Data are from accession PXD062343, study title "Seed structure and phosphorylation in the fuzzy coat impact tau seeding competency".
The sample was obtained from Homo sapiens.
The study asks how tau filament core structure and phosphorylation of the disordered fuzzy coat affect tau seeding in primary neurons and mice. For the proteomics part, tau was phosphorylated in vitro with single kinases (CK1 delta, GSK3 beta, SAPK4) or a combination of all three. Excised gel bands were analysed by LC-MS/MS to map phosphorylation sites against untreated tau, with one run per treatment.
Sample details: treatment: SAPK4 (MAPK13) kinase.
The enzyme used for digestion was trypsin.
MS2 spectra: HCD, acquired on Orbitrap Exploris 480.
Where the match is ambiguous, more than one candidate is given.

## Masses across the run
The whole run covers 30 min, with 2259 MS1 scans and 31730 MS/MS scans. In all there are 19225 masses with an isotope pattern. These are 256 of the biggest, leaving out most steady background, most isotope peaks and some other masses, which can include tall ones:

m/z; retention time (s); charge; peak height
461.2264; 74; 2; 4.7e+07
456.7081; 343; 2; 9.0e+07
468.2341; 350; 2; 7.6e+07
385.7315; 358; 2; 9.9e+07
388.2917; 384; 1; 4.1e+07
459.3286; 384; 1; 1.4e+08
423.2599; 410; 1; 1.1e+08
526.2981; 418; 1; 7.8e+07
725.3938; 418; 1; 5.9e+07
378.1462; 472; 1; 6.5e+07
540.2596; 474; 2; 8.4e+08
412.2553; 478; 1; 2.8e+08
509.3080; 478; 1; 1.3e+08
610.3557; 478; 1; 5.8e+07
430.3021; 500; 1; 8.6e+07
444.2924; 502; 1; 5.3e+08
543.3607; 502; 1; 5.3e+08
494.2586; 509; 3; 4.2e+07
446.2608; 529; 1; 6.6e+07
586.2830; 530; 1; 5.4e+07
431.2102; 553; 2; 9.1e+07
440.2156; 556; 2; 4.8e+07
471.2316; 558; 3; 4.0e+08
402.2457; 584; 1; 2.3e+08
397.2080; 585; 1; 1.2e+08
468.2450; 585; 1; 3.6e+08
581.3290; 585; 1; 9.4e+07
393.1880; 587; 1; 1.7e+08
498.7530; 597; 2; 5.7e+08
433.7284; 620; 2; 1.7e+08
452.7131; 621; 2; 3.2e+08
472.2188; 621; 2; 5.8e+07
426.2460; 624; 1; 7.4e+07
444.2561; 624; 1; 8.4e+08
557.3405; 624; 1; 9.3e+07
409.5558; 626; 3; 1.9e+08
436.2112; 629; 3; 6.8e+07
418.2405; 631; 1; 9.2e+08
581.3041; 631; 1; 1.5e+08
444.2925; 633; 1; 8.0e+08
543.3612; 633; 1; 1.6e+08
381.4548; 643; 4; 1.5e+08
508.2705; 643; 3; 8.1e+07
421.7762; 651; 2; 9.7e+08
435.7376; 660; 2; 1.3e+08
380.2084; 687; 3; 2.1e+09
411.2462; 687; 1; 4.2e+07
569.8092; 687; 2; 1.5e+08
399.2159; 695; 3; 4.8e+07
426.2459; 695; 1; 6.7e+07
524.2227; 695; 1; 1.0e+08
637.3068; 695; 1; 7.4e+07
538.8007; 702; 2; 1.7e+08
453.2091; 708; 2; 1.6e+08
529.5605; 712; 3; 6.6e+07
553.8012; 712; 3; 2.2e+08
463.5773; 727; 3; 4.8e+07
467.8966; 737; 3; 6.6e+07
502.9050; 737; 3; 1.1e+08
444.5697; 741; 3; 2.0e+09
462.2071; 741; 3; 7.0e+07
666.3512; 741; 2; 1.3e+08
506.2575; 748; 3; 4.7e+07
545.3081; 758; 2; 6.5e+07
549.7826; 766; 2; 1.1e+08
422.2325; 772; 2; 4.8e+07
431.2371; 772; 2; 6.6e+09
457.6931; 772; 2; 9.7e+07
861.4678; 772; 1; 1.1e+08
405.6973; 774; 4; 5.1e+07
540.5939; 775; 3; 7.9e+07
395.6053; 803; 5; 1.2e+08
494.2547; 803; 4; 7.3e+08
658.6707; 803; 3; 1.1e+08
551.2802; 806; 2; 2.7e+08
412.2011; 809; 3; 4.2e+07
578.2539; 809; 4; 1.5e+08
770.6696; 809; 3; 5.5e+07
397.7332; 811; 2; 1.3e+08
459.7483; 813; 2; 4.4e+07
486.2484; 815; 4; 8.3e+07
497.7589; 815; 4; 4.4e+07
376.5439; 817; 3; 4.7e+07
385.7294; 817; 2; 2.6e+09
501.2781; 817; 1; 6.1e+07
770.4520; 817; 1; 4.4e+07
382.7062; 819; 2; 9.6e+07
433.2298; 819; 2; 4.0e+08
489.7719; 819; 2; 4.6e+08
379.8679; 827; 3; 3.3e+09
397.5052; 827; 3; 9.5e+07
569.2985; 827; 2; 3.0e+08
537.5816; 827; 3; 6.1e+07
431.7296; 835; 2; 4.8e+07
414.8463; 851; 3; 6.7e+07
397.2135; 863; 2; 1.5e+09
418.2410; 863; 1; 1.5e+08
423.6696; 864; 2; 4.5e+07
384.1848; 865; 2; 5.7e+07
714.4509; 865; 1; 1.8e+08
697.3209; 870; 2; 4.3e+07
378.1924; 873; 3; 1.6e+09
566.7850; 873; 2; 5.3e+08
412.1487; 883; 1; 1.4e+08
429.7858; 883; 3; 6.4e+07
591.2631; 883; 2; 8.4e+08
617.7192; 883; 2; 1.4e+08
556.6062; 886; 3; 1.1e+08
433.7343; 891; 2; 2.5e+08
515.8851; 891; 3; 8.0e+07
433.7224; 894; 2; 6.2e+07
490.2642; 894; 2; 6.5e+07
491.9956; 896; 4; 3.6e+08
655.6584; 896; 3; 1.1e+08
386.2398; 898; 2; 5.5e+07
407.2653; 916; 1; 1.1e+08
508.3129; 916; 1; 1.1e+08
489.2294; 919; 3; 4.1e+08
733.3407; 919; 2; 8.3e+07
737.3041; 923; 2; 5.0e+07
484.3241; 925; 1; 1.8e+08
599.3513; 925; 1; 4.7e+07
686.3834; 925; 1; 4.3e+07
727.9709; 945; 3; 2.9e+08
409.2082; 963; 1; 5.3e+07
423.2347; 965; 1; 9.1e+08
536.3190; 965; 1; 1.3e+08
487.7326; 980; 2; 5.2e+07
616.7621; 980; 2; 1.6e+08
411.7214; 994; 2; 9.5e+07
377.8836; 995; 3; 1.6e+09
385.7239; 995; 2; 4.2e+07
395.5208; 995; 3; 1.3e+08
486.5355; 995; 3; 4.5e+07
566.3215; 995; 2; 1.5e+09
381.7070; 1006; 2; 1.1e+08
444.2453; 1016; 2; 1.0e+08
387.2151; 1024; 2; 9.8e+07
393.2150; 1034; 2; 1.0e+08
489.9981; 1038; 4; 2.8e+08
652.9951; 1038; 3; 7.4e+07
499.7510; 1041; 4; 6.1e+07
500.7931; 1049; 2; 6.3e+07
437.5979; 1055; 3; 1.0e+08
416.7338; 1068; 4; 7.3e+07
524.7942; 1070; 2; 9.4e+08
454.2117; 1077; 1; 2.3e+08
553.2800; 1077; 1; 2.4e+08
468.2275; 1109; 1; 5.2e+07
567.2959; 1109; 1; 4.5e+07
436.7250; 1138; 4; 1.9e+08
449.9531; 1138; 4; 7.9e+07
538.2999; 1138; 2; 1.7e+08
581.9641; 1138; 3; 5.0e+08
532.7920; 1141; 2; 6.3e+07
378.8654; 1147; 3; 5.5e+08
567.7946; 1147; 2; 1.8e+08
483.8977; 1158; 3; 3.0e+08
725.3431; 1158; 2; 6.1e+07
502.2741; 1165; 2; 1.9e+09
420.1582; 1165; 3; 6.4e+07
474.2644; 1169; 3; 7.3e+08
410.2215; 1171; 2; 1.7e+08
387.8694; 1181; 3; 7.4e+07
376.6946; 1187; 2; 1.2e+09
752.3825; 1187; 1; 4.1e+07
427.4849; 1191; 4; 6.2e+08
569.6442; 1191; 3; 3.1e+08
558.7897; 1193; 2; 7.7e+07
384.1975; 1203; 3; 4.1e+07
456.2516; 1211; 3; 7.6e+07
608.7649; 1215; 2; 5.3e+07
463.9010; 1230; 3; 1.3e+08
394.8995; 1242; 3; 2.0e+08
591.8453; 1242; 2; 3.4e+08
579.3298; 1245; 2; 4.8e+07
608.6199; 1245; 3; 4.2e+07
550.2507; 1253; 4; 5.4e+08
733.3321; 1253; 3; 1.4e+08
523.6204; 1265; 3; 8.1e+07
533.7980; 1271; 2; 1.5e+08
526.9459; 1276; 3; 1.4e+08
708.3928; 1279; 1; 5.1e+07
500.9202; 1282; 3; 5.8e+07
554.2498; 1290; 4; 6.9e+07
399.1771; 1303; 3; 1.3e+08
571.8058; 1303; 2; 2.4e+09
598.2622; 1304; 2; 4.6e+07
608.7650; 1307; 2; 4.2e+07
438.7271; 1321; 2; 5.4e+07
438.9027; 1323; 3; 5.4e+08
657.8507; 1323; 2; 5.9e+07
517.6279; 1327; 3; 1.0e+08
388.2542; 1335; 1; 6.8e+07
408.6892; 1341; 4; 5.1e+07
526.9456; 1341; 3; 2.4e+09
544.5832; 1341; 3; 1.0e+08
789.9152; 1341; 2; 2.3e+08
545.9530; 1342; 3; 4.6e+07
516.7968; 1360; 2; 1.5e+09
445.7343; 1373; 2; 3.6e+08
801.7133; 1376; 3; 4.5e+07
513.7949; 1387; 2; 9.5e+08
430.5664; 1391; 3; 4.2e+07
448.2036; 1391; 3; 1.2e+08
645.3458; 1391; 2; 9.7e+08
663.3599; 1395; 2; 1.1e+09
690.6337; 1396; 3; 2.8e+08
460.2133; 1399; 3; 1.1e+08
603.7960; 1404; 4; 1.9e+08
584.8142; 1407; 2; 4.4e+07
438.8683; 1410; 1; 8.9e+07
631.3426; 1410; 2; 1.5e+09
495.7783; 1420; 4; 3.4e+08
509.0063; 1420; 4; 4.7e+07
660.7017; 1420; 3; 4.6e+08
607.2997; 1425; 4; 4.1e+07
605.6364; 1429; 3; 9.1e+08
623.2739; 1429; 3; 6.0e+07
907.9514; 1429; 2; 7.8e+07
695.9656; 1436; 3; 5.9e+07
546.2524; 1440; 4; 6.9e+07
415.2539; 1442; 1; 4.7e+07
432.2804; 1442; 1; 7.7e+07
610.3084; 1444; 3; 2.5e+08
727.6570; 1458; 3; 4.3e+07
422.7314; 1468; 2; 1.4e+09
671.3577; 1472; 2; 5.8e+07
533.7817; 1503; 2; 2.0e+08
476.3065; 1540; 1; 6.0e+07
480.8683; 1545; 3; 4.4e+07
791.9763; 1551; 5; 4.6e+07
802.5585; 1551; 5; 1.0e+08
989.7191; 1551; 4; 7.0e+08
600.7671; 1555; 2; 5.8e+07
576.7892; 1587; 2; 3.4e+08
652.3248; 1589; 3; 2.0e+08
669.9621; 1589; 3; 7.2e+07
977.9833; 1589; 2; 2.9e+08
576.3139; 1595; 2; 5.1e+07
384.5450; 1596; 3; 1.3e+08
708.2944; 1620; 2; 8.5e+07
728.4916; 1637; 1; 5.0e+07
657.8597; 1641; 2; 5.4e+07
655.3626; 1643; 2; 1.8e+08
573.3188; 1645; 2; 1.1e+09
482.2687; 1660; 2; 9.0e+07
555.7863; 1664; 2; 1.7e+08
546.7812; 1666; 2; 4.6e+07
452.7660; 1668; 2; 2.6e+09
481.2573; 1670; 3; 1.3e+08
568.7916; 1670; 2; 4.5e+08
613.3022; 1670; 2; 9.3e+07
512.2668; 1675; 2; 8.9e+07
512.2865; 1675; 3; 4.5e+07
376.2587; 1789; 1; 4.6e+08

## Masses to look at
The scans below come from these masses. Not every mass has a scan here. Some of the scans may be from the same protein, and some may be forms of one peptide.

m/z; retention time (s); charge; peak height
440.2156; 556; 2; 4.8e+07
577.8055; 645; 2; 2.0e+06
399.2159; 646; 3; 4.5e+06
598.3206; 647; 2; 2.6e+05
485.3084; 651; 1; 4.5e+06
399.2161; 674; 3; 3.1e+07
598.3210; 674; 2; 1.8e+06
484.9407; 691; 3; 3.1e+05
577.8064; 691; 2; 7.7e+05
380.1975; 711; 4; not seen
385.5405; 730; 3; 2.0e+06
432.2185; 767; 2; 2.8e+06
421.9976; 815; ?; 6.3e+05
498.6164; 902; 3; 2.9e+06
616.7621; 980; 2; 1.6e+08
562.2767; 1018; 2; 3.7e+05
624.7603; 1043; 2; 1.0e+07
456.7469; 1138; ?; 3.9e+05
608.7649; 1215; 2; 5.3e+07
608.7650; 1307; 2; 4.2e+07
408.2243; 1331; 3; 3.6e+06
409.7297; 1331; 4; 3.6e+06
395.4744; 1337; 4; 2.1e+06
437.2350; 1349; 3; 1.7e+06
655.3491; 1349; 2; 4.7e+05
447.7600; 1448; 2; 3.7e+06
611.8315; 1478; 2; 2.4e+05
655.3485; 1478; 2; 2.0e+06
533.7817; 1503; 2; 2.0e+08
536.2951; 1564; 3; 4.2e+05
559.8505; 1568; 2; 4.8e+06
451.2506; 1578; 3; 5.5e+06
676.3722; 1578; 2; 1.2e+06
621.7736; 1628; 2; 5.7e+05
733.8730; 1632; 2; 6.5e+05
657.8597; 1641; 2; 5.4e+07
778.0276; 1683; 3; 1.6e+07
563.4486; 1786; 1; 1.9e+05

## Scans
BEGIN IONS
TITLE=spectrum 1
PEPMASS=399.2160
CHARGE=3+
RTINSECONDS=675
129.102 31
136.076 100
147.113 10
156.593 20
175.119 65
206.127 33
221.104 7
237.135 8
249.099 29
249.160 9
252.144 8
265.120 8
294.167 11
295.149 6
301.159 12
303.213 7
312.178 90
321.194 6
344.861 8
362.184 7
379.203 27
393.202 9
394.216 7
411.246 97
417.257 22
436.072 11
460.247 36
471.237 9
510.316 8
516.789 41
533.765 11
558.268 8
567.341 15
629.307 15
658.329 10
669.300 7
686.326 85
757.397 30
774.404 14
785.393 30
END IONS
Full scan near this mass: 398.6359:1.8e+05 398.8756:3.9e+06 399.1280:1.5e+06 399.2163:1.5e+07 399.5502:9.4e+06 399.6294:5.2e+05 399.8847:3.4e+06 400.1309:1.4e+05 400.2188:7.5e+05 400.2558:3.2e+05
Potential peptides:
  YIH[+57.0215]SAGVVHR | good, 90%
Marked peaks: 175.119 y(1), 312.178 y(2), 156.593 y(2)^2, 411.246 y(3), 206.127 y(3)^2, 510.316 y(4), 567.341 y(5), 460.247 y(8)^2, 516.789 y(9)^2, 344.861 y(9)^3, 471.237 b(3), 558.268 b(4), 629.307 b(5), 686.326 b(6), 785.393 b(7), 393.202 b(7)^2, 294.167 y(2)-18, 295.149 y(2)-17, 394.216 y(3)-17, 249.160 a(2), 658.329 a(6), 757.397 a(7), 237.135 int VH, 136.076 immonium Y

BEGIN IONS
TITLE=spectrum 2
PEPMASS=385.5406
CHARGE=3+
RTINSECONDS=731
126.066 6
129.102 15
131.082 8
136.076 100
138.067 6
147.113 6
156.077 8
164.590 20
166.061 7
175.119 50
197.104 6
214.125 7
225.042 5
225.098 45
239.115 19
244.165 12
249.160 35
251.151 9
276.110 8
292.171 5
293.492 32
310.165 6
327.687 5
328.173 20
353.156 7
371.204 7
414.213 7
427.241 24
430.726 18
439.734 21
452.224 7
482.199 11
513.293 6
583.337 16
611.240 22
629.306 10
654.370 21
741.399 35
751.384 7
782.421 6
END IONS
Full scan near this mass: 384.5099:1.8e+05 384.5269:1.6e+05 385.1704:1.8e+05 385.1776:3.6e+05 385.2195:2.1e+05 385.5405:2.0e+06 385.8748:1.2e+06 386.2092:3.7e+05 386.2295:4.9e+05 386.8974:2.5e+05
Potential peptides:
  YIHSAGVVH[+15.9949]R | good, 90%
Marked peaks: 175.119 y(1), 328.173 y(2), 164.590 y(2)^2, 427.241 y(3), 214.125 y(3)^2, 583.337 y(5), 292.171 y(5)^2, 654.370 y(6), 327.687 y(6)^2, 741.399 y(7), 371.204 y(7)^2, 439.734 y(8)^2, 293.492 y(8)^3, 414.213 b(3), 629.306 b(6), 310.165 y(2)-18, 156.077 y(2)-17^2, 430.726 y(8)-18^2, 249.160 a(2), 197.104 int HS-28, 225.098 int HS, 251.151 int IH, 353.156 int HSAG, 136.076 immonium Y

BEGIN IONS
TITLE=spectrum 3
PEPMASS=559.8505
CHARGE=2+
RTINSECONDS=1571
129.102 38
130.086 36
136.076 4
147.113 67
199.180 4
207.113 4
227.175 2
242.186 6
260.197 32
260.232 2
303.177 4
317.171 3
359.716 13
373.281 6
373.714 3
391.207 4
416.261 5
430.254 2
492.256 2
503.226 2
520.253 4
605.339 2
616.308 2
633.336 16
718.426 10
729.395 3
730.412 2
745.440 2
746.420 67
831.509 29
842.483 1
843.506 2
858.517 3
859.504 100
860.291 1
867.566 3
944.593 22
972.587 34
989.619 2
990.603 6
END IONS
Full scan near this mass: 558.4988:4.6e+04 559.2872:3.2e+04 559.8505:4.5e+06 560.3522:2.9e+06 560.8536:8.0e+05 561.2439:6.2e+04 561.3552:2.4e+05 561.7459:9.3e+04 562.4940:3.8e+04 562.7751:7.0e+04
Potential peptides:
  AYRELLLLK | firm, 99%
Marked peaks: 147.113 y(1), 260.197 y(2), 373.281 y(3), 391.207 b(3), 520.253 b(4), 633.336 b(5), 317.171 b(5)^2, 746.420 b(6), 373.714 b(6)^2, 859.504 b(7), 430.254 b(7)^2, 972.587 b(8), 129.102 y(1)-18, 130.086 y(1)-17, 242.186 y(2)-18, 867.566 y(7)-17, 503.226 b(4)-17, 616.308 b(5)-17, 729.395 b(6)-17, 842.483 b(7)-17, 207.113 a(2), 492.256 a(4), 605.339 a(5), 718.426 a(6), 831.509 a(7), 944.593 a(8), 199.180 int LL-28, 227.175 int LL, 136.076 immonium Y

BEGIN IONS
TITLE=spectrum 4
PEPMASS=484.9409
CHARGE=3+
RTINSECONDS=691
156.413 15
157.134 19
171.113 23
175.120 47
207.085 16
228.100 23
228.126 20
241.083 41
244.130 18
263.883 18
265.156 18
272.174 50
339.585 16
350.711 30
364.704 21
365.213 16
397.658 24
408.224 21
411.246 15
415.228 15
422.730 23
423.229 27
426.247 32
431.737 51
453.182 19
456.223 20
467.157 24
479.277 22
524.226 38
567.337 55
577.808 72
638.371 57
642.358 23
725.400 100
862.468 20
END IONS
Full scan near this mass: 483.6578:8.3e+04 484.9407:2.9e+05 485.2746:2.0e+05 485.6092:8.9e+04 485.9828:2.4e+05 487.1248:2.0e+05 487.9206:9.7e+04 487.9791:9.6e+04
Potential peptides: no confident match

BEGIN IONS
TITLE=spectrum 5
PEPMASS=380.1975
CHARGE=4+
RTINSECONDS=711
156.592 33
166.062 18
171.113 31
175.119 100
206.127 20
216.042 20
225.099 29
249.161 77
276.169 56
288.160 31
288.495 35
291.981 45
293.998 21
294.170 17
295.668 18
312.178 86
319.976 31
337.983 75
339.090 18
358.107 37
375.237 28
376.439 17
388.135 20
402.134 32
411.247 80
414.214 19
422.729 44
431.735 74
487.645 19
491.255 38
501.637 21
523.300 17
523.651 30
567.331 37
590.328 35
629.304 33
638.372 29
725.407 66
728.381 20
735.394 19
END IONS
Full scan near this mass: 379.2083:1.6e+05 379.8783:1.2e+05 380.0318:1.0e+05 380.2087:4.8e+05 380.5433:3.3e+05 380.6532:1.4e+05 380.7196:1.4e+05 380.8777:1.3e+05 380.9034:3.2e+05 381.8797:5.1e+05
Potential peptides:
  GLKY[+79.9663]IHSAGVVHR at M+1 | good, 85%
  none of these | speculative, 15%
Marked peaks: 175.119 y(1), 312.178 y(2), 156.592 y(2)^2, 411.247 y(3), 206.127 y(3)^2, 567.331 y(5), 638.372 y(6), 725.407 y(7), 431.735 y(8)^2, 288.160 y(8)^3, 171.113 b(2), 294.170 y(2)-18, 422.729 y(8)-18^2, 225.099 int HS, 216.042 immonium Y(ph), 288.495 y(8)^3 isotope

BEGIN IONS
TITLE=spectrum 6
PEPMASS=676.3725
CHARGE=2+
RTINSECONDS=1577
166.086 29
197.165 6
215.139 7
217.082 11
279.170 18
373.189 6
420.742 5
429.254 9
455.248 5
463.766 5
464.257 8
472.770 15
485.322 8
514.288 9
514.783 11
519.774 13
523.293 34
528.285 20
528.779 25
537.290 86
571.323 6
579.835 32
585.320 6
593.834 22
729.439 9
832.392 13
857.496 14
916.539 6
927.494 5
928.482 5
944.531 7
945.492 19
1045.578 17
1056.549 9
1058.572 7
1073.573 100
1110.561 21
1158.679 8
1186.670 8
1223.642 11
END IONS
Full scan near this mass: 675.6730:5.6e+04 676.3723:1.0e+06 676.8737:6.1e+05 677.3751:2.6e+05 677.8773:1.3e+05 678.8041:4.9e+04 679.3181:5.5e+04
Potential peptides:
  KLSRPFQSEIF | firm, 99%
Marked peaks: 166.086 y(1), 279.170 y(2), 1110.561 y(9), 1223.642 y(10), 485.322 b(4), 729.439 b(6), 857.496 b(7), 429.254 b(7)^2, 944.531 b(8), 472.770 b(8)^2, 1073.573 b(9), 537.290 b(9)^2, 1186.670 b(10), 593.834 b(10)^2, 420.742 b(7)-17^2, 927.494 b(8)-17, 463.766 b(8)-18^2, 464.257 b(8)-17^2, 1056.549 b(9)-17, 528.285 b(9)-18^2, 528.779 b(9)-17^2, 585.320 b(10)-17^2, 916.539 a(8), 1045.578 a(9), 217.082 int SE, 373.189 int PFQ

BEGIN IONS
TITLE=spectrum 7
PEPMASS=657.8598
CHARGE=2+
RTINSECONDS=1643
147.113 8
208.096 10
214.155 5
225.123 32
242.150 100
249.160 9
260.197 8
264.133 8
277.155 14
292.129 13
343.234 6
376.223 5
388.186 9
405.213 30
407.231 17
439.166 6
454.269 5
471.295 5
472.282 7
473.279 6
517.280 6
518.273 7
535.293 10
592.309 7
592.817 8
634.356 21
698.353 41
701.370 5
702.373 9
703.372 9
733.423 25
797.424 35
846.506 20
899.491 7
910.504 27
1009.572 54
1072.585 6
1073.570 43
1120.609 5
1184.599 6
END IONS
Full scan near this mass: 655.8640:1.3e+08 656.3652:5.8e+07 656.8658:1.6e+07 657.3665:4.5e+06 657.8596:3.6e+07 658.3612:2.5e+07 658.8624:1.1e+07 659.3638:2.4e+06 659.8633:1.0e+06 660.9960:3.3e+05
Potential peptides:
  IQYLVYQM[+15.9949]LK | firm, 99%
Marked peaks: 147.113 y(1), 260.197 y(2), 407.231 y(3), 535.293 y(4), 698.353 y(5), 797.424 y(6), 910.504 y(7), 1073.570 y(8), 242.150 b(2), 405.213 b(3), 343.234 y(3)-64, 471.295 y(4)-64, 517.280 y(4)-18, 634.356 y(5)-64, 733.423 y(6)-64, 846.506 y(7)-64, 1009.572 y(8)-64, 1184.599 y(9)-17, 225.123 b(2)-17, 388.186 b(3)-17, 214.155 a(2), 249.160 int YL-28, 264.133 int QY-28, 277.155 int YL, 292.129 int QY, 376.223 int YLV, 439.166 int YQM[+15.9949]

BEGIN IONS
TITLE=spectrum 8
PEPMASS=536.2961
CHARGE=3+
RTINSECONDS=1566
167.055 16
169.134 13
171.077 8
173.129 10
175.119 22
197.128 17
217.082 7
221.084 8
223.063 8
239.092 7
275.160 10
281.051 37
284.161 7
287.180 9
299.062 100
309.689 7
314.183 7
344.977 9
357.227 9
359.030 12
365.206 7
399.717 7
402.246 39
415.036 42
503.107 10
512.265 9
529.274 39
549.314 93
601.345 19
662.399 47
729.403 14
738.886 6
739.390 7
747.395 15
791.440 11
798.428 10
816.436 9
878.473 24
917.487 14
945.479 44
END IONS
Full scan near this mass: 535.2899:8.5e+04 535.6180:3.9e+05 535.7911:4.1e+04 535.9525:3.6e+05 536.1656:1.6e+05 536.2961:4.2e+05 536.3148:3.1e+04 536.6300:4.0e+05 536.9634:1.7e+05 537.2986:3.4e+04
Potential peptides:
  LSRPFQSEIFAK[+27.9949]R | good, 90%
Marked peaks: 175.119 y(1), 402.246 y(3), 549.314 y(4), 275.160 y(4)^2, 662.399 y(5), 791.440 y(6), 878.473 y(7), 747.395 y(12)^2, 357.227 b(3), 601.345 b(5), 729.403 b(6), 365.206 b(6)^2, 816.436 b(7), 945.479 b(8), 314.183 y(2)-17, 738.886 y(12)-17^2, 798.428 b(7)-18, 399.717 b(7)-18^2, 173.129 a(2), 917.487 a(8), 217.082 int SE, 739.390 y(12)-17^2 isotope

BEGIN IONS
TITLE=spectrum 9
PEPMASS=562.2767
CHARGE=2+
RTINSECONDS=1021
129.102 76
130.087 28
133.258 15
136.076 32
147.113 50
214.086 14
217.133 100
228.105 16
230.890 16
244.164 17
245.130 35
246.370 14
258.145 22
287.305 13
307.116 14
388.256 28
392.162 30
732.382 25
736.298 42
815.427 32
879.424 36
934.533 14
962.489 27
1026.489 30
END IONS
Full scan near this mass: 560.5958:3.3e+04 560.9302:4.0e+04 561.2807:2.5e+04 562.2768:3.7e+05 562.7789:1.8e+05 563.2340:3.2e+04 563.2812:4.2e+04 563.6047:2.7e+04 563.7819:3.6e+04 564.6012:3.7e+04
Potential peptides:
  PFM[+15.9949]QTDLQK | firm, 99%
Marked peaks: 147.113 y(1), 388.256 y(3), 732.382 y(6), 879.424 y(7), 1026.489 y(8), 245.130 b(2), 392.162 b(3), 736.298 b(6), 129.102 y(1)-18, 130.087 y(1)-17, 258.145 y(2)-17, 815.427 y(7)-64, 962.489 y(8)-64, 217.133 a(2)

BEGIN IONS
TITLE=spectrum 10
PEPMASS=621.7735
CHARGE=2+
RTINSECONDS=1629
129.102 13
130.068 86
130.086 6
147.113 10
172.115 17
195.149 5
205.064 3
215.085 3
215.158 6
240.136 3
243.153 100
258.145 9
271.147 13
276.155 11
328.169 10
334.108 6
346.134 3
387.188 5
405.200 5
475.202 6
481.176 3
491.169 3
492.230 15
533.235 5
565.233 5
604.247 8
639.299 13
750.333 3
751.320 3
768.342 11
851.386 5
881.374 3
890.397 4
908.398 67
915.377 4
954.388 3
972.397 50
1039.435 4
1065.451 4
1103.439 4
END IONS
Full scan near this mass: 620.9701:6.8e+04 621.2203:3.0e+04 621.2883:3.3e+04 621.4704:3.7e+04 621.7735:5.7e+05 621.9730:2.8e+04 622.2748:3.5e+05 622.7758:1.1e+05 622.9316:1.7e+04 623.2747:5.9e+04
Potential peptides:
  [+26.0157]-IMGM[+15.9949]EFSEEK | fair, 80%
  none of these | speculative, 20%
Marked peaks: 147.113 y(1), 276.155 y(2), 405.200 y(3), 492.230 y(4), 639.299 y(5), 768.342 y(6), 915.377 y(7), 972.397 y(8), 1103.439 y(9), 271.147 b(2), 328.169 b(3), 475.202 b(4), 604.247 b(5), 751.320 b(6), 129.102 y(1)-18, 130.086 y(1)-17, 258.145 y(2)-18, 387.188 y(3)-18, 750.333 y(6)-18, 908.398 y(8)-64, 954.388 y(8)-18, 1039.435 y(9)-64, 243.153 a(2), 205.064 int GM[+15.9949], 334.108 int GM[+15.9949]E, 481.176 int GM[+15.9949]EF

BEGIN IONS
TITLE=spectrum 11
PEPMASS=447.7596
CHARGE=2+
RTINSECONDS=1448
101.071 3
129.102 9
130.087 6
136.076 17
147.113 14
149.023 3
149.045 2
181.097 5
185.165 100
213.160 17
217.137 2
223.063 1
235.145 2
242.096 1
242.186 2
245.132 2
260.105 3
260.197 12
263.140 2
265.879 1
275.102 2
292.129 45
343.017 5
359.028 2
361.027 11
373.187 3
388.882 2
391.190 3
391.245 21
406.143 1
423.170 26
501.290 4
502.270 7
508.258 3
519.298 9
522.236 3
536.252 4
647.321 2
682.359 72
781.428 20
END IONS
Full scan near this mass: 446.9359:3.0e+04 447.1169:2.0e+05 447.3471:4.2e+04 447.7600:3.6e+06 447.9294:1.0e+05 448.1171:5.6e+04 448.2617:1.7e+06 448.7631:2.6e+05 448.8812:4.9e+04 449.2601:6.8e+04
Potential peptides:
  LVYQMLK | firm, 99%
Marked peaks: 147.113 y(1), 260.197 y(2), 519.298 y(4), 682.359 y(5), 781.428 y(6), 213.160 b(2), 129.102 y(1)-18, 130.087 y(1)-17, 242.186 y(2)-18, 502.270 y(4)-17, 185.165 a(2), 217.137 int ML-28, 235.145 int VY-28, 245.132 int ML, 260.105 int QM, 263.140 int VY, 292.129 int YQ, 423.170 int YQM, 522.236 int VYQM, 536.252 int YQML, 101.071 immonium Q, 136.076 immonium Y

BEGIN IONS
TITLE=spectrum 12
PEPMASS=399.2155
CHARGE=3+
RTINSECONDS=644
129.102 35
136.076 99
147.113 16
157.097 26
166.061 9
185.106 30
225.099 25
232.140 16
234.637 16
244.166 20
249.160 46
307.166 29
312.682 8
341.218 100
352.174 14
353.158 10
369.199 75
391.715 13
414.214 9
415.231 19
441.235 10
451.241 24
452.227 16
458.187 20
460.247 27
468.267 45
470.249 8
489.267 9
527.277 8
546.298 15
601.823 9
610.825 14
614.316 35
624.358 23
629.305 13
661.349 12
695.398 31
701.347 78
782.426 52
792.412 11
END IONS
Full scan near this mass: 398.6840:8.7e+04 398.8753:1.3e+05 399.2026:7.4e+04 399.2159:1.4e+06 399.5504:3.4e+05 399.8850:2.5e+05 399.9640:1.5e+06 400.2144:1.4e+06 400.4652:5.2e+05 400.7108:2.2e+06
Potential peptides:
  YIHSAGVVH[+57.0215]R | tentative, 45%
  none of these | tentative, 55%
Marked peaks: 369.199 y(2), 185.106 y(2)^2, 468.267 y(3), 234.637 y(3)^2, 624.358 y(5), 312.682 y(5)^2, 695.398 y(6), 782.426 y(7), 391.715 y(7)^2, 460.247 y(8)^2, 307.166 y(8)^3, 414.214 b(3), 629.305 b(6), 352.174 y(2)-17, 451.241 y(3)-17, 249.160 a(2), 129.102 int GV-28, 157.097 int GV, 225.099 int HS, 353.158 int HSAG, 136.076 immonium Y

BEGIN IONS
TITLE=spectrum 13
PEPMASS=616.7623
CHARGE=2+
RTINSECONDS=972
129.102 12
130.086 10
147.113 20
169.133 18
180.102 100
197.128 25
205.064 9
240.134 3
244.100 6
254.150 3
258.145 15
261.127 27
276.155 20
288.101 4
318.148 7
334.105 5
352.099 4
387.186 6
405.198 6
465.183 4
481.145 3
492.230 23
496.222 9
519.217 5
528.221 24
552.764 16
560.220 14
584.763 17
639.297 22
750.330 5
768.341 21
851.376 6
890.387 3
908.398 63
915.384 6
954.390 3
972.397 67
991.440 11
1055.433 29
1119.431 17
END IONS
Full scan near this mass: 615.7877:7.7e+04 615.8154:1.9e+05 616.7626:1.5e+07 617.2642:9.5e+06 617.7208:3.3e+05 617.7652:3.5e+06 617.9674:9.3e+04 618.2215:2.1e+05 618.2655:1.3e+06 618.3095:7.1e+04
Potential peptides:
  IM[+15.9949]GM[+15.9949]EFSEEK | firm, 99%
Marked peaks: 147.113 y(1), 276.155 y(2), 405.198 y(3), 492.230 y(4), 639.297 y(5), 768.341 y(6), 915.384 y(7), 972.397 y(8), 1119.431 y(9), 560.220 y(9)^2, 261.127 b(2), 318.148 b(3), 465.183 b(4), 129.102 y(1)-18, 130.086 y(1)-17, 258.145 y(2)-18, 387.186 y(3)-18, 750.330 y(6)-18, 851.376 y(7)-64, 908.398 y(8)-64, 954.390 y(8)-18, 1055.433 y(9)-64, 528.221 y(9)-64^2, 197.128 b(2)-64, 254.150 b(3)-64, 584.763 precursor-64^2, 205.064 int M[+15.9949]G, 334.105 int GM[+15.9949]E, 352.099 int M[+15.9949]GM[+15.9949], 481.145 int M[+15.9949]GM[+15.9949]E

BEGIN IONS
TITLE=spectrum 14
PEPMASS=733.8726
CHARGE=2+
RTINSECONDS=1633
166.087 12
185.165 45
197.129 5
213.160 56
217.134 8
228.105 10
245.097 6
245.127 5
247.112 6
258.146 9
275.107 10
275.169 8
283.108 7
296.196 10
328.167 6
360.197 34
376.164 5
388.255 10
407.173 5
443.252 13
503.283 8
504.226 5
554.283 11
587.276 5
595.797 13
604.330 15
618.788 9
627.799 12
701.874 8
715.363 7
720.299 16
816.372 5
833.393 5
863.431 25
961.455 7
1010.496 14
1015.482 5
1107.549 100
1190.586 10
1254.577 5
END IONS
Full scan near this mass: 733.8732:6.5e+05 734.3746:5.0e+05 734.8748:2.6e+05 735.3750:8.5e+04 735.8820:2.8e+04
Potential peptides:
  LVM[+15.9949]PFMQTDLQK | firm, 99%
Marked peaks: 275.169 y(2), 388.255 y(3), 503.283 y(4), 604.330 y(5), 1010.496 y(8), 1107.549 y(9), 554.283 y(9)^2, 1254.577 y(10), 627.799 y(10)^2, 213.160 b(2), 360.197 b(3), 258.146 y(2)-17, 715.363 y(6)-17, 1190.586 y(10)-64, 595.797 y(10)-64^2, 618.788 y(10)-18^2, 296.196 b(3)-64, 185.165 a(2), 701.874 precursor-64^2, 217.134 int PF-28, 245.097 int M[+15.9949]P, 245.127 int PF, 247.112 int VM[+15.9949], 407.173 int FMQ, 504.226 int PFMQ, 720.299 int PFMQTD

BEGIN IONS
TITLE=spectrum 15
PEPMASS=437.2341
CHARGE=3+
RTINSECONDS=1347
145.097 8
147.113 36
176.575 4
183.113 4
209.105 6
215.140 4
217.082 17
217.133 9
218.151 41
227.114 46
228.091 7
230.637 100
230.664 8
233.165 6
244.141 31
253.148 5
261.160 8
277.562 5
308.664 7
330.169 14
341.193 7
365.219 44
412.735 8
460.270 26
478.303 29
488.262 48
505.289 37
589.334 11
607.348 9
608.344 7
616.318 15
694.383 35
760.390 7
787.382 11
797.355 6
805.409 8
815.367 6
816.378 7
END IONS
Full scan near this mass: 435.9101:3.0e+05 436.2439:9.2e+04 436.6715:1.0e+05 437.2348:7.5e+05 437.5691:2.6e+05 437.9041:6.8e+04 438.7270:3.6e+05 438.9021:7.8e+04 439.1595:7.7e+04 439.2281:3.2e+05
Potential peptides:
  SRPFQSEIFAK | firm, 99%
Marked peaks: 147.113 y(1), 218.151 y(2), 365.219 y(3), 183.113 y(3)^2, 478.303 y(4), 607.348 y(5), 694.383 y(6), 244.141 b(2), 341.193 b(3), 488.262 b(4), 616.318 b(5), 308.664 b(5)^2, 589.334 y(5)-18, 805.409 y(7)-17, 227.114 b(2)-17, 815.367 b(7)-17, 460.270 a(4), 217.082 int SE, 233.165 int IF-28, 261.160 int IF, 330.169 int SEI

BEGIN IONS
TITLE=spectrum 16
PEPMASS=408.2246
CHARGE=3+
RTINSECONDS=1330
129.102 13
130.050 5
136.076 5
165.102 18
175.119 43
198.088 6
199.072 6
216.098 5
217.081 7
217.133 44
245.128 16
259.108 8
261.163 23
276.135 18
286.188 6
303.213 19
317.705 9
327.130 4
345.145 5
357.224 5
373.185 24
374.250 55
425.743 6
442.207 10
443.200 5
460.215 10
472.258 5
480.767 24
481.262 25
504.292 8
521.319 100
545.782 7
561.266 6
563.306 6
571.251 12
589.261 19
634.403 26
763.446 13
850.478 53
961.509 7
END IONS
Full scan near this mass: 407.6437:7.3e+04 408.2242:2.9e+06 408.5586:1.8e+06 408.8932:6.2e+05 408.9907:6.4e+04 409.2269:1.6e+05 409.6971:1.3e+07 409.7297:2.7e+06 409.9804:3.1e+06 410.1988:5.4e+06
Potential peptides:
  PFQSEIFAKR | tentative, 50%
  PFQSELFAKR | tentative, 50%
Mass alone cannot separate the I and L versions.
Marked peaks for the leading candidate: 175.119 y(1), 303.213 y(2), 374.250 y(3), 521.319 y(4), 261.163 y(4)^2, 634.403 y(5), 317.705 y(5)^2, 763.446 y(6), 850.478 y(7), 425.743 y(7)^2, 563.306 y(9)^2, 245.128 b(2), 373.185 b(3), 460.215 b(4), 589.261 b(5), 286.188 y(2)-17, 357.224 y(3)-17, 504.292 y(4)-17, 961.509 y(8)-17, 480.767 y(8)-18^2, 481.262 y(8)-17^2, 442.207 b(4)-18, 571.251 b(5)-18, 217.133 a(2), 561.266 a(5), 198.088 int QS-18, 199.072 int SE-18, 216.098 int QS, 217.081 int SE, 276.135 int FQ

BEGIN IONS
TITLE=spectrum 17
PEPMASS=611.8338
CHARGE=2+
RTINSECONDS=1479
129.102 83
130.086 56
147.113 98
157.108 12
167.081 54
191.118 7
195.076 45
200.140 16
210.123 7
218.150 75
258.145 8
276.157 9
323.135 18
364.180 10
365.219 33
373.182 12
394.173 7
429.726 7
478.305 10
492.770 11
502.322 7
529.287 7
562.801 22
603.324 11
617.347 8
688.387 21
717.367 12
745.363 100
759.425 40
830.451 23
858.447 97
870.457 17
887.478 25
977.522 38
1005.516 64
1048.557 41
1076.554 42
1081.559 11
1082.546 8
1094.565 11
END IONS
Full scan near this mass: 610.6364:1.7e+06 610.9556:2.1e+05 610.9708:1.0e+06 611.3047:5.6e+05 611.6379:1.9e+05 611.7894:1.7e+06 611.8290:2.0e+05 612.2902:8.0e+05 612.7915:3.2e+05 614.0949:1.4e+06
Potential peptides:
  RPFQSEIFAK | tentative, 50%
  RPFQSELFAK | tentative, 50%
Mass alone cannot separate the I and L versions.
Marked peaks for the leading candidate: 147.113 y(1), 218.150 y(2), 365.219 y(3), 478.305 y(4), 529.287 b(4), 745.363 b(6), 373.182 b(6)^2, 858.447 b(7), 429.726 b(7)^2, 1005.516 b(8), 1076.554 b(9), 129.102 y(1)-18, 130.086 y(1)-17, 200.140 y(2)-18, 364.180 b(6)-18^2, 717.367 a(6), 830.451 a(7), 977.522 a(8), 1048.557 a(9), 603.324 precursor-17^2

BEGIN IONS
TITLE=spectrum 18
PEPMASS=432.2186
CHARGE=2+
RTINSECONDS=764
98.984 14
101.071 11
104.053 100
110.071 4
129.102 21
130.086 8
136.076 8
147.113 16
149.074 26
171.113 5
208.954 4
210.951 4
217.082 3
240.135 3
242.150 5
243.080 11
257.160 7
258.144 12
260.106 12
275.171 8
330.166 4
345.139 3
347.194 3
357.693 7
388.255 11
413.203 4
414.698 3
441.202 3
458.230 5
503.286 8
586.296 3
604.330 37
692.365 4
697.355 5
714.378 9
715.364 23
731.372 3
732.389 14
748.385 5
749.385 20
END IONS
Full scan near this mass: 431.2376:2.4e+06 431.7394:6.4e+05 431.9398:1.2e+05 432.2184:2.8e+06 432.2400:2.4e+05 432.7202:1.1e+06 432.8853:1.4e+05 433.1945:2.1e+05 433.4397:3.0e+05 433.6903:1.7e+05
Relative to scan 9, this peptide measures about 260.12 Da lighter. Recurring here: that scan's y(1), y(3) and y(6).
Potential peptides:
  MQTDLQK | firm, 99%
Marked peaks: 147.113 y(1), 275.171 y(2), 388.255 y(3), 503.286 y(4), 604.330 y(5), 732.389 y(6), 260.106 b(2), 129.102 y(1)-18, 130.086 y(1)-17, 257.160 y(2)-18, 258.144 y(2)-17, 714.378 y(6)-18, 715.364 y(6)-17, 357.693 y(6)-18^2, 243.080 b(2)-17, 217.082 int TD, 242.150 int LQ, 330.166 int TDL, 345.139 int QTD, 101.071 immonium Q, 104.053 immonium M

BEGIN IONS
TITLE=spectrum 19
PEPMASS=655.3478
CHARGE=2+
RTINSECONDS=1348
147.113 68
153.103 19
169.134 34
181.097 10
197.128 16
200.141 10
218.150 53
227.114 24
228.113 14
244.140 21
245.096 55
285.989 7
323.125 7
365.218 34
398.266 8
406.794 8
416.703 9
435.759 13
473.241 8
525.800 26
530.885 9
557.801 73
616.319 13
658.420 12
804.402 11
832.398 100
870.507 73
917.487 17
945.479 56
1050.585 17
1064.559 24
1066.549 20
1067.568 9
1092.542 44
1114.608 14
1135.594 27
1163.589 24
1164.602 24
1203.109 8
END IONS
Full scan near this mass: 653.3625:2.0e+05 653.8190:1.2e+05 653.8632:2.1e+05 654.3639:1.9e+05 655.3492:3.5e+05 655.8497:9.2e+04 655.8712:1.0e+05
The same neutral mass as scan 15, in a different charge state and at about the same time. Shared peaks include scan 15's b(2), b(5), y(1), y(2) and y(3).
Potential peptides:
  SRPFQSEIFAK | firm, 99%
Marked peaks: 147.113 y(1), 218.150 y(2), 365.218 y(3), 1066.549 y(9), 244.140 b(2), 616.319 b(5), 832.398 b(7), 416.703 b(7)^2, 945.479 b(8), 473.241 b(8)^2, 1092.542 b(9), 1163.589 b(10), 200.141 y(2)-18, 227.114 b(2)-17, 804.402 a(7), 917.487 a(8), 1064.559 a(9), 1135.594 a(10), 1164.602 b(10) isotope

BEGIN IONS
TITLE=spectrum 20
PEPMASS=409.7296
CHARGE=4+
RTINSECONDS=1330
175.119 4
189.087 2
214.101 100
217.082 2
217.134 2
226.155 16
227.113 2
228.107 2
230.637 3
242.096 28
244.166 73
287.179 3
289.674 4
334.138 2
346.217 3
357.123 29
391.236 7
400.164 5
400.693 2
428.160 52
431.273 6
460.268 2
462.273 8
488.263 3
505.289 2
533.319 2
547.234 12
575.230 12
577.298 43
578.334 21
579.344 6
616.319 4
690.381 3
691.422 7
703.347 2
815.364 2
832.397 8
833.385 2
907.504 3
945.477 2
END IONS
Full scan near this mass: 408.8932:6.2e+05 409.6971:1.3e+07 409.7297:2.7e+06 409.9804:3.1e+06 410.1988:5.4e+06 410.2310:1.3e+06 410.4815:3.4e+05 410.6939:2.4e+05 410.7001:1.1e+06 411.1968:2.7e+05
Potential peptides:
  LSRPFQSEIFAK[+57.0215]R | tentative, 40%
  none of these | tentative, 60%
Marked peaks: 175.119 y(1), 431.273 y(3), 578.334 y(4), 289.674 y(4)^2, 691.422 y(5), 346.217 y(5)^2, 907.504 y(7), 945.477 b(8)

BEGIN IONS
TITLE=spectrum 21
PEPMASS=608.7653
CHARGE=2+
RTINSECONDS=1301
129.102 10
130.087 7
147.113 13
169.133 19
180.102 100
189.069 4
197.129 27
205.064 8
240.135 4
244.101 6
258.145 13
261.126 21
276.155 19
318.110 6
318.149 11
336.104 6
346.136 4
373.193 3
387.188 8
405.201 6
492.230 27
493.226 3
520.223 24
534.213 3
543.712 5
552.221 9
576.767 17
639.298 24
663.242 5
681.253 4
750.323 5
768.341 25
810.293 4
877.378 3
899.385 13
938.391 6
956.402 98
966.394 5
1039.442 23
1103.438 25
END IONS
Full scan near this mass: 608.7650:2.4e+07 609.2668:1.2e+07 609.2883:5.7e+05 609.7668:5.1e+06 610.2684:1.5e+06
Compared with scan 13, this peptide measures about 15.99 Da lighter. Recurring here: that scan's b(2), b(3), y(1), y(2), y(3), y(4), y(5) and y(6). Shifted by that mass, divided by the ion's charge: that scan's y(7) to 899.385, y(8) to 956.402, y(9) to 1103.438, y(9)^2 to 552.221.
Potential peptides:
  IM[+15.9949]GMEFSEEK | firm, 99%
Marked peaks: 147.113 y(1), 276.155 y(2), 405.201 y(3), 492.230 y(4), 639.298 y(5), 768.341 y(6), 899.385 y(7), 956.402 y(8), 1103.438 y(9), 552.221 y(9)^2, 261.126 b(2), 318.149 b(3), 129.102 y(1)-18, 130.087 y(1)-17, 258.145 y(2)-18, 387.188 y(3)-18, 750.323 y(6)-18, 938.391 y(8)-18, 1039.442 y(9)-64, 520.223 y(9)-64^2, 543.712 y(9)-17^2, 197.129 b(2)-64, 877.378 b(8)-64, 576.767 precursor-64^2, 189.069 int GM, 205.064 int M[+15.9949]G, 318.110 int GME, 336.104 int M[+15.9949]GM

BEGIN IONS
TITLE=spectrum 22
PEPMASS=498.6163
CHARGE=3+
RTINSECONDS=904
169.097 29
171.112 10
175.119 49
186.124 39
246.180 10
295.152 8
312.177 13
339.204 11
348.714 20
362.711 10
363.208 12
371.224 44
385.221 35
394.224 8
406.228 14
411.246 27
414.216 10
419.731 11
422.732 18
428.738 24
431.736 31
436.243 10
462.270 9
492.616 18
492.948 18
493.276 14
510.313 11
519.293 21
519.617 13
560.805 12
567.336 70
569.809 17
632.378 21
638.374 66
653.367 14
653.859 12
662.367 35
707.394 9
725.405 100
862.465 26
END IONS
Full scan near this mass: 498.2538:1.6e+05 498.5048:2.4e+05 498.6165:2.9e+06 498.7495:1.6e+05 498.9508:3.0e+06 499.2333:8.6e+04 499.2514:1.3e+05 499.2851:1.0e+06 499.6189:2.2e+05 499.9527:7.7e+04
Against scan 1, the neutral mass is about 298.20 Da heavier. Shared peaks include scan 1's y(1), y(2), y(3), y(4) and y(5).
Potential peptides:
  GLK[+57.0215]YIHSAGVVHR | good, 85%
  none of these | speculative, 15%
Marked peaks: 175.119 y(1), 312.177 y(2), 411.246 y(3), 510.313 y(4), 567.336 y(5), 638.374 y(6), 725.405 y(7), 363.208 y(7)^2, 862.465 y(8), 431.736 y(8)^2, 569.809 y(10)^2, 662.367 y(11)^2, 171.112 b(2), 519.293 b(4), 632.378 b(5), 385.221 b(6)^2, 428.738 b(7)^2, 295.152 y(2)-17, 394.224 y(3)-17, 707.394 y(7)-18, 422.732 y(8)-18^2, 560.805 y(10)-18^2, 653.367 y(11)-18^2, 653.859 y(11)-17^2, 339.204 b(3)-17, 419.731 b(7)-18^2, 492.616 precursor-18^3, 414.216 int YIH, 462.270 int LK[+57.0215]Y, 492.948 precursor-18^3 isotope

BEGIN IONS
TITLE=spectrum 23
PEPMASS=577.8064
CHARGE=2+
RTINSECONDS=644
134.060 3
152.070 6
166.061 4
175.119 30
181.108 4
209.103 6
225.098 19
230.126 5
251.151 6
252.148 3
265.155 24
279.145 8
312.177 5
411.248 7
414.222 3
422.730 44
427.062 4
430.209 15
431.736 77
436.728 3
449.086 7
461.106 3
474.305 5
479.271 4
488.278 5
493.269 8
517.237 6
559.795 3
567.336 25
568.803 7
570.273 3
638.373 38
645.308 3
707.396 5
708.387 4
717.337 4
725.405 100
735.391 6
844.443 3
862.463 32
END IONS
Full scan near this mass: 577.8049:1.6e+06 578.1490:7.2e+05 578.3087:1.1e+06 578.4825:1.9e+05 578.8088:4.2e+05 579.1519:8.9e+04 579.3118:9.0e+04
Potential peptides: no confident match

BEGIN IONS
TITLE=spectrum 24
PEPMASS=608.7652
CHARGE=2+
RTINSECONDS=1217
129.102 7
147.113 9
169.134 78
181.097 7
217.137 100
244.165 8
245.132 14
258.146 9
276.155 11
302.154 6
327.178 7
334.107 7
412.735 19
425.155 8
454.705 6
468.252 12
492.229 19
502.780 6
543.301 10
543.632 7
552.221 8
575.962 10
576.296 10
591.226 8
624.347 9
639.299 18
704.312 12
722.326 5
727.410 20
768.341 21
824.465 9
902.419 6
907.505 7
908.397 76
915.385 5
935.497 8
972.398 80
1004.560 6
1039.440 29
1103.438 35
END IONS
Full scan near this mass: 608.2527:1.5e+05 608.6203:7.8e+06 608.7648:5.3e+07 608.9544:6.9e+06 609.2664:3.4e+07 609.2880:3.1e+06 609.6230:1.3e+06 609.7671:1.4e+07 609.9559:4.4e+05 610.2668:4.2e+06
Same precursor as scan 21. A modification may sit on another residue here, which would move the fragments between the two sites. Recurring here: scan 21's y(1), y(2), y(4), y(5), y(6), y(9) and y(9)^2.
Potential peptides:
  IMGM[+15.9949]EFSEEK | firm, 99%
Marked peaks: 147.113 y(1), 276.155 y(2), 492.229 y(4), 639.299 y(5), 768.341 y(6), 972.398 y(8), 1103.438 y(9), 552.221 y(9)^2, 245.132 b(2), 302.154 b(3), 129.102 y(1)-18, 258.146 y(2)-18, 908.397 y(8)-64, 1039.440 y(9)-64, 217.137 a(2), 334.107 int GM[+15.9949]E

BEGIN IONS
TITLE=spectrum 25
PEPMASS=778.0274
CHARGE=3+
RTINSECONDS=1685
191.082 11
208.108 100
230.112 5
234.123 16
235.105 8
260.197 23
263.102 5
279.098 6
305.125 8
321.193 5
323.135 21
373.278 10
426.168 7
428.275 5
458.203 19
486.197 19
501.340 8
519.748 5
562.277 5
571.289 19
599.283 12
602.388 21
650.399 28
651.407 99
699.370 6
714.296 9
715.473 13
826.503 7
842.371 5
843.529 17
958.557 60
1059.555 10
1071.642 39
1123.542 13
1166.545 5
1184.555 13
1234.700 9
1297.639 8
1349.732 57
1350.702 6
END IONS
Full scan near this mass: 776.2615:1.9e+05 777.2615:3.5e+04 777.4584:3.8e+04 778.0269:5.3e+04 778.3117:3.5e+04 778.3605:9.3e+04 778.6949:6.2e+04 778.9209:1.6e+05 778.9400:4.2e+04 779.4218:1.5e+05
Potential peptides:
  NFYDFYLVM[+15.9949]PFM[+15.9949]QTDLQK | tentative, 60%
  none of these | tentative, 40%
Marked peaks: 1123.542 y(9), 562.277 y(9)^2, 234.123 a(2)

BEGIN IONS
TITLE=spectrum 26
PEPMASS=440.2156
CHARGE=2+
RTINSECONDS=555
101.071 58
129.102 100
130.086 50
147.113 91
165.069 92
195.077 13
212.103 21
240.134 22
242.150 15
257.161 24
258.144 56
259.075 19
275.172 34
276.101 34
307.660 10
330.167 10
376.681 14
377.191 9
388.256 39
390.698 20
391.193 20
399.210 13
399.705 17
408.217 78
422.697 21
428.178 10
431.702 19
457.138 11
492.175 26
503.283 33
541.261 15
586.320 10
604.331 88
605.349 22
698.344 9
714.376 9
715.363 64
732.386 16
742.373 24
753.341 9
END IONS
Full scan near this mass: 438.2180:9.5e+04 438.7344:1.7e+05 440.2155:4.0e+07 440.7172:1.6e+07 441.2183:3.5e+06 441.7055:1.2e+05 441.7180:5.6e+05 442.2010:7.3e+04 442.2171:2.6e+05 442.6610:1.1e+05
Against scan 18, this peptide measures about 15.99 Da heavier. Shared peaks include that scan's y(1), y(2), y(3), y(4), y(5) and y(6). Shifted by that mass: scan 18's b(2) to 276.101.
Potential peptides:
  M[+15.9949]QTDLQK | firm, 99%
Marked peaks: 147.113 y(1), 275.172 y(2), 388.256 y(3), 503.283 y(4), 604.331 y(5), 732.386 y(6), 276.101 b(2), 492.175 b(4), 129.102 y(1)-18, 130.086 y(1)-17, 257.161 y(2)-18, 258.144 y(2)-17, 586.320 y(5)-18, 714.376 y(6)-18, 715.363 y(6)-17, 212.103 b(2)-64, 259.075 b(2)-17, 428.178 b(4)-64, 541.261 b(5)-64, 408.217 precursor-64^2, 431.702 precursor-17^2, 242.150 int LQ, 330.167 int TDL, 101.071 immonium Q

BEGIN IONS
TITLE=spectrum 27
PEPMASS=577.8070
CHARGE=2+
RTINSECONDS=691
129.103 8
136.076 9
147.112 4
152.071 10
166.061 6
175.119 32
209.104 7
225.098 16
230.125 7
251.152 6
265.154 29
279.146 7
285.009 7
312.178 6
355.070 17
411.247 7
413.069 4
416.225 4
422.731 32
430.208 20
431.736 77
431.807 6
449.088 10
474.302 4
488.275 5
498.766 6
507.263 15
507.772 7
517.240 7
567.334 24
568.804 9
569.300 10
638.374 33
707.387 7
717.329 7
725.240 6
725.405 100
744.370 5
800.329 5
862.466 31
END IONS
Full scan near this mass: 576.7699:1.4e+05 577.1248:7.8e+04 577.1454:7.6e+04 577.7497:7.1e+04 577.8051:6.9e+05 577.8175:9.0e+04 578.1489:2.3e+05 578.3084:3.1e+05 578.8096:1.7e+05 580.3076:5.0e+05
Potential peptides: none found

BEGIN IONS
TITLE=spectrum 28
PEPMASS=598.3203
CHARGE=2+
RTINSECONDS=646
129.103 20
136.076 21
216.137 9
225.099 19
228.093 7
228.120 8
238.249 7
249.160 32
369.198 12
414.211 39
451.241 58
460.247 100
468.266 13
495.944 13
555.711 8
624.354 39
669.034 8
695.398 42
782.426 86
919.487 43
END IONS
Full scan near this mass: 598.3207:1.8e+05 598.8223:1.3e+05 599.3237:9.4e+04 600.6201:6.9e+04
Compared with scan 2, this peptide measures about 41.03 Da heavier. Recurring here: scan 2's b(3). Shifted by that mass: scan 2's y(2) to 369.198, y(3) to 468.266, y(5) to 624.354, y(6) to 695.398, y(7) to 782.426.
Potential peptides:
  YIHSAGVVH[+57.0215]R | fair, 75%
  none of these | speculative, 25%
Marked peaks: 369.198 y(2), 468.266 y(3), 624.354 y(5), 695.398 y(6), 782.426 y(7), 919.487 y(8), 460.247 y(8)^2, 414.211 b(3), 451.241 y(3)-17, 249.160 a(2), 225.099 int HS, 136.076 immonium Y

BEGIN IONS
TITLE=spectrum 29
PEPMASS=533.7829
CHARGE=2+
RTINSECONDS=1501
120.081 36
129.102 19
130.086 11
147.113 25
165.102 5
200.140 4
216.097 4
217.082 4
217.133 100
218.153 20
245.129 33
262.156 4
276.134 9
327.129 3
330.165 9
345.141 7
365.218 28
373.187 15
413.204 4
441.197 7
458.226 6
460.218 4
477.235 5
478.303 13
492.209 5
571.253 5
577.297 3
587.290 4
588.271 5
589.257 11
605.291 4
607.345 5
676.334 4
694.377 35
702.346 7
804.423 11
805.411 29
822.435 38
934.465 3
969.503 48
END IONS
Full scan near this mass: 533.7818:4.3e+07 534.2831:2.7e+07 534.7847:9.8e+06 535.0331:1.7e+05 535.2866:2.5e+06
Potential peptides:
  PFQSEIFAK | tentative, 50%
  PFQSELFAK | tentative, 50%
Mass alone cannot separate the I and L versions.
Marked peaks for the leading candidate: 147.113 y(1), 218.153 y(2), 365.218 y(3), 478.303 y(4), 607.345 y(5), 694.377 y(6), 822.435 y(7), 969.503 y(8), 245.129 b(2), 373.187 b(3), 460.218 b(4), 589.257 b(5), 702.346 b(6), 129.102 y(1)-18, 130.086 y(1)-17, 200.140 y(2)-18, 804.423 y(7)-18, 805.411 y(7)-17, 571.253 b(5)-18, 217.133 a(2), 216.097 int QS, 217.082 int SE, 276.134 int FQ, 327.129 int QSE-18, 330.165 int SEI, 345.141 int QSE, 458.226 int QSEI, 477.235 int SEIF, 492.209 int FQSE, 120.081 immonium F

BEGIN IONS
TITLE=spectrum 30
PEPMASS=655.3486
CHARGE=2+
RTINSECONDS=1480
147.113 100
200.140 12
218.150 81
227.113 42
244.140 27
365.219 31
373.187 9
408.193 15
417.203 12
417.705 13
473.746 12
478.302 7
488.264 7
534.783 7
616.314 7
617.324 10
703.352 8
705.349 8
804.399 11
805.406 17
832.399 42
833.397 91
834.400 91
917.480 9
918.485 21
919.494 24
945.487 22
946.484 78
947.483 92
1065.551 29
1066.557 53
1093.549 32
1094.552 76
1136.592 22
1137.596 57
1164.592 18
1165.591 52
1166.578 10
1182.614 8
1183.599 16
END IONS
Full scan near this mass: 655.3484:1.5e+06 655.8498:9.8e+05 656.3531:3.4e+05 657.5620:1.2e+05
The same precursor as scan 19, but 2 min later. Recurring here: that scan's b(2), b(7), b(8), y(1), y(2), y(3) and y(9).
Potential peptides:
  SRPFQSEIFAK | firm, 99%
Marked peaks: 147.113 y(1), 218.150 y(2), 365.219 y(3), 478.302 y(4), 1066.557 y(9), 244.140 b(2), 488.264 b(4), 703.352 b(6), 832.399 b(7), 945.487 b(8), 200.140 y(2)-18, 805.406 y(7)-17, 227.113 b(2)-17, 804.399 a(7), 917.480 a(8), 373.187 int PFQ

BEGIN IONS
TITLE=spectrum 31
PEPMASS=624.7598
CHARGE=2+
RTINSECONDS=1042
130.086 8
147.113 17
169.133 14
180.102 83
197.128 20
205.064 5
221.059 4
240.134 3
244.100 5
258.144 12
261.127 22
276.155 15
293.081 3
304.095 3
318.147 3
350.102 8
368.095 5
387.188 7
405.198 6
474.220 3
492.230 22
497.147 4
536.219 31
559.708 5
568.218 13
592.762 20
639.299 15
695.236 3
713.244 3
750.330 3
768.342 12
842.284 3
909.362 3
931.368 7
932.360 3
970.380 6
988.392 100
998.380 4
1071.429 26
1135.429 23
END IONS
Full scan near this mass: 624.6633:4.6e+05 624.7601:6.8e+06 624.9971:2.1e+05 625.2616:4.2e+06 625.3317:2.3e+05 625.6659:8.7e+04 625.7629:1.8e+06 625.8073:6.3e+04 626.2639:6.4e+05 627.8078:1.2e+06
Relative to scan 13, the neutral mass is about 16.00 Da heavier. Recurring here: that scan's b(2), b(3), y(1), y(2), y(3), y(4), y(5) and y(6). Shifted by that mass, divided by the ion's charge: scan 13's y(7) to 931.368, y(8) to 988.392, y(9) to 1135.429, y(9)^2 to 568.218.
Potential peptides:
  IM[+15.9949]GM[+31.9898]EFSEEK | good, 90%
Marked peaks: 147.113 y(1), 276.155 y(2), 405.198 y(3), 492.230 y(4), 639.299 y(5), 768.342 y(6), 931.368 y(7), 988.392 y(8), 1135.429 y(9), 568.218 y(9)^2, 261.127 b(2), 318.147 b(3), 130.086 y(1)-17, 258.144 y(2)-18, 387.188 y(3)-18, 474.220 y(4)-18, 750.330 y(6)-18, 970.380 y(8)-18, 1071.429 y(9)-64, 536.219 y(9)-64^2, 559.708 y(9)-17^2, 197.128 b(2)-64, 909.362 b(8)-64, 592.762 precursor-64^2, 205.064 int M[+15.9949]G, 221.059 int GM[+31.9898], 293.081 int M[+31.9898]E, 350.102 int GM[+31.9898]E, 368.095 int M[+15.9949]GM[+31.9898]

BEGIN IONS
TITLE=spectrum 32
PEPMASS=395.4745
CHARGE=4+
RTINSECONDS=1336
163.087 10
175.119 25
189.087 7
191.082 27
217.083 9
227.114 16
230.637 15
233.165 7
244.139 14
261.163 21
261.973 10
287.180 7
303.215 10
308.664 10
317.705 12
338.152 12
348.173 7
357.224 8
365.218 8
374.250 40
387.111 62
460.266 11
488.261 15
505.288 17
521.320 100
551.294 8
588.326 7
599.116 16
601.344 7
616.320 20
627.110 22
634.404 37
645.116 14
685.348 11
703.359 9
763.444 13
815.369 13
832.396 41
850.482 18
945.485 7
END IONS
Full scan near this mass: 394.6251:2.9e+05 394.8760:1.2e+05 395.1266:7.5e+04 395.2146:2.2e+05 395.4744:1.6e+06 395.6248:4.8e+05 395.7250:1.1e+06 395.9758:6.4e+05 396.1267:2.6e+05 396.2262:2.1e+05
Against scan 8, this peptide measures about 28.00 Da lighter. Recurring here: scan 8's b(3), b(5), b(8) and y(1). Shifted by that mass, divided by the ion's charge: scan 8's y(3) to 374.250, y(4) to 521.320, y(4)^2 to 261.163, y(5) to 634.404, y(6) to 763.444.
Potential peptides:
  LSRPFQSEIFAKR | firm, 99%
Marked peaks: 175.119 y(1), 303.215 y(2), 374.250 y(3), 521.320 y(4), 261.163 y(4)^2, 634.404 y(5), 317.705 y(5)^2, 763.444 y(6), 850.482 y(7), 460.266 y(11)^3, 357.224 b(3), 601.344 b(5), 945.485 b(8), 189.087 int SE-28, 217.083 int SE, 244.139 int SR, 488.261 int SRPF

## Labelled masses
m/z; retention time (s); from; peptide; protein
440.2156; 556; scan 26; M[+15.9949]QTDLQK; MAPK13
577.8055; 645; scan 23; unknown; -
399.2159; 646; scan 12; YIHSAGVVH[+57.0215]R (only a guess); MAPK13, if the peptide is right
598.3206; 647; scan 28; YIHSAGVVH[+57.0215]R (uncertain); MAPK13, if the peptide is right
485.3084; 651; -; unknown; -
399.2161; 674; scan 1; YIH[+57.0215]SAGVVHR; MAPK13
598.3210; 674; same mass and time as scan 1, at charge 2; YIH[+57.0215]SAGVVHR; MAPK13
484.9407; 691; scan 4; unknown; -
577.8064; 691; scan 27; unknown; -
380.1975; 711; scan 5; GLKY[+79.9663]IHSAGVVHR at M+1; MAPK13
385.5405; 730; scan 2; YIHSAGVVH[+15.9949]R; MAPK13
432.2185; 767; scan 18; MQTDLQK; MAPK13
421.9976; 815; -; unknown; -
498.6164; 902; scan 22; GLK[+57.0215]YIHSAGVVHR; MAPK13
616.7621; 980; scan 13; IM[+15.9949]GM[+15.9949]EFSEEK; MAPK13
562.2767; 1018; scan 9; PFM[+15.9949]QTDLQK; MAPK13
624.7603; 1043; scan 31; IM[+15.9949]GM[+31.9898]EFSEEK; MAPK13
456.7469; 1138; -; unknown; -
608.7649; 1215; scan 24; IMGM[+15.9949]EFSEEK; MAPK13
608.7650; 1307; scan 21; IM[+15.9949]GMEFSEEK; MAPK13
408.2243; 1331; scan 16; PFQSEIFAKR (I or L uncertain); MAPK13 (or a close relative)
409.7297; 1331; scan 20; LSRPFQSEIFAK[+57.0215]R (only a guess); MAPK13, if the peptide is right
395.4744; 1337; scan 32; LSRPFQSEIFAKR; MAPK13
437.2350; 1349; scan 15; SRPFQSEIFAK; MAPK13
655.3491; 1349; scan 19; SRPFQSEIFAK; MAPK13
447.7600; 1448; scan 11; LVYQMLK; MAPK13 (or a close relative)
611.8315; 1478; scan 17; RPFQSEIFAK (I or L uncertain); MAPK13 (or a close relative)
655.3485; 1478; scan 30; SRPFQSEIFAK; MAPK13
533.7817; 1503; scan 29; PFQSEIFAK (I or L uncertain); MAPK13 (or a close relative)
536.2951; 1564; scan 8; LSRPFQSEIFAK[+27.9949]R; MAPK13
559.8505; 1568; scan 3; AYRELLLLK; MAPK13
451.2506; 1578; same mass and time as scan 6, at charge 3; KLSRPFQSEIF; MAPK13
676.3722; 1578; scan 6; KLSRPFQSEIF; MAPK13
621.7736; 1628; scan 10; [+26.0157]-IMGM[+15.9949]EFSEEK (uncertain); MAPK13, if the peptide is right
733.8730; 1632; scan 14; LVM[+15.9949]PFMQTDLQK; MAPK13
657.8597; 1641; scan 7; IQYLVYQM[+15.9949]LK; MAPK13
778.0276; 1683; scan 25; NFYDFYLVM[+15.9949]PFM[+15.9949]QTDLQK (uncertain); MAPK13, if the peptide is right
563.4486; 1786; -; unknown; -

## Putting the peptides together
- Scans 1, 2, 3, 5, 6, 7, 8, 9, 11, 13, 14, 15, 16, 17, 18, 19, 21, 22, 24, 26, 29, 30, 31 and 32: 15 peptides of Mitogen-activated protein kinase 13 (MAPK13, O15264). These scans cover residues 55-77 and 105-149 of its 365 residues. 4 of the peptides could also come from a close relative. Scans 10, 12, 20, 25 and 28 may belong here too.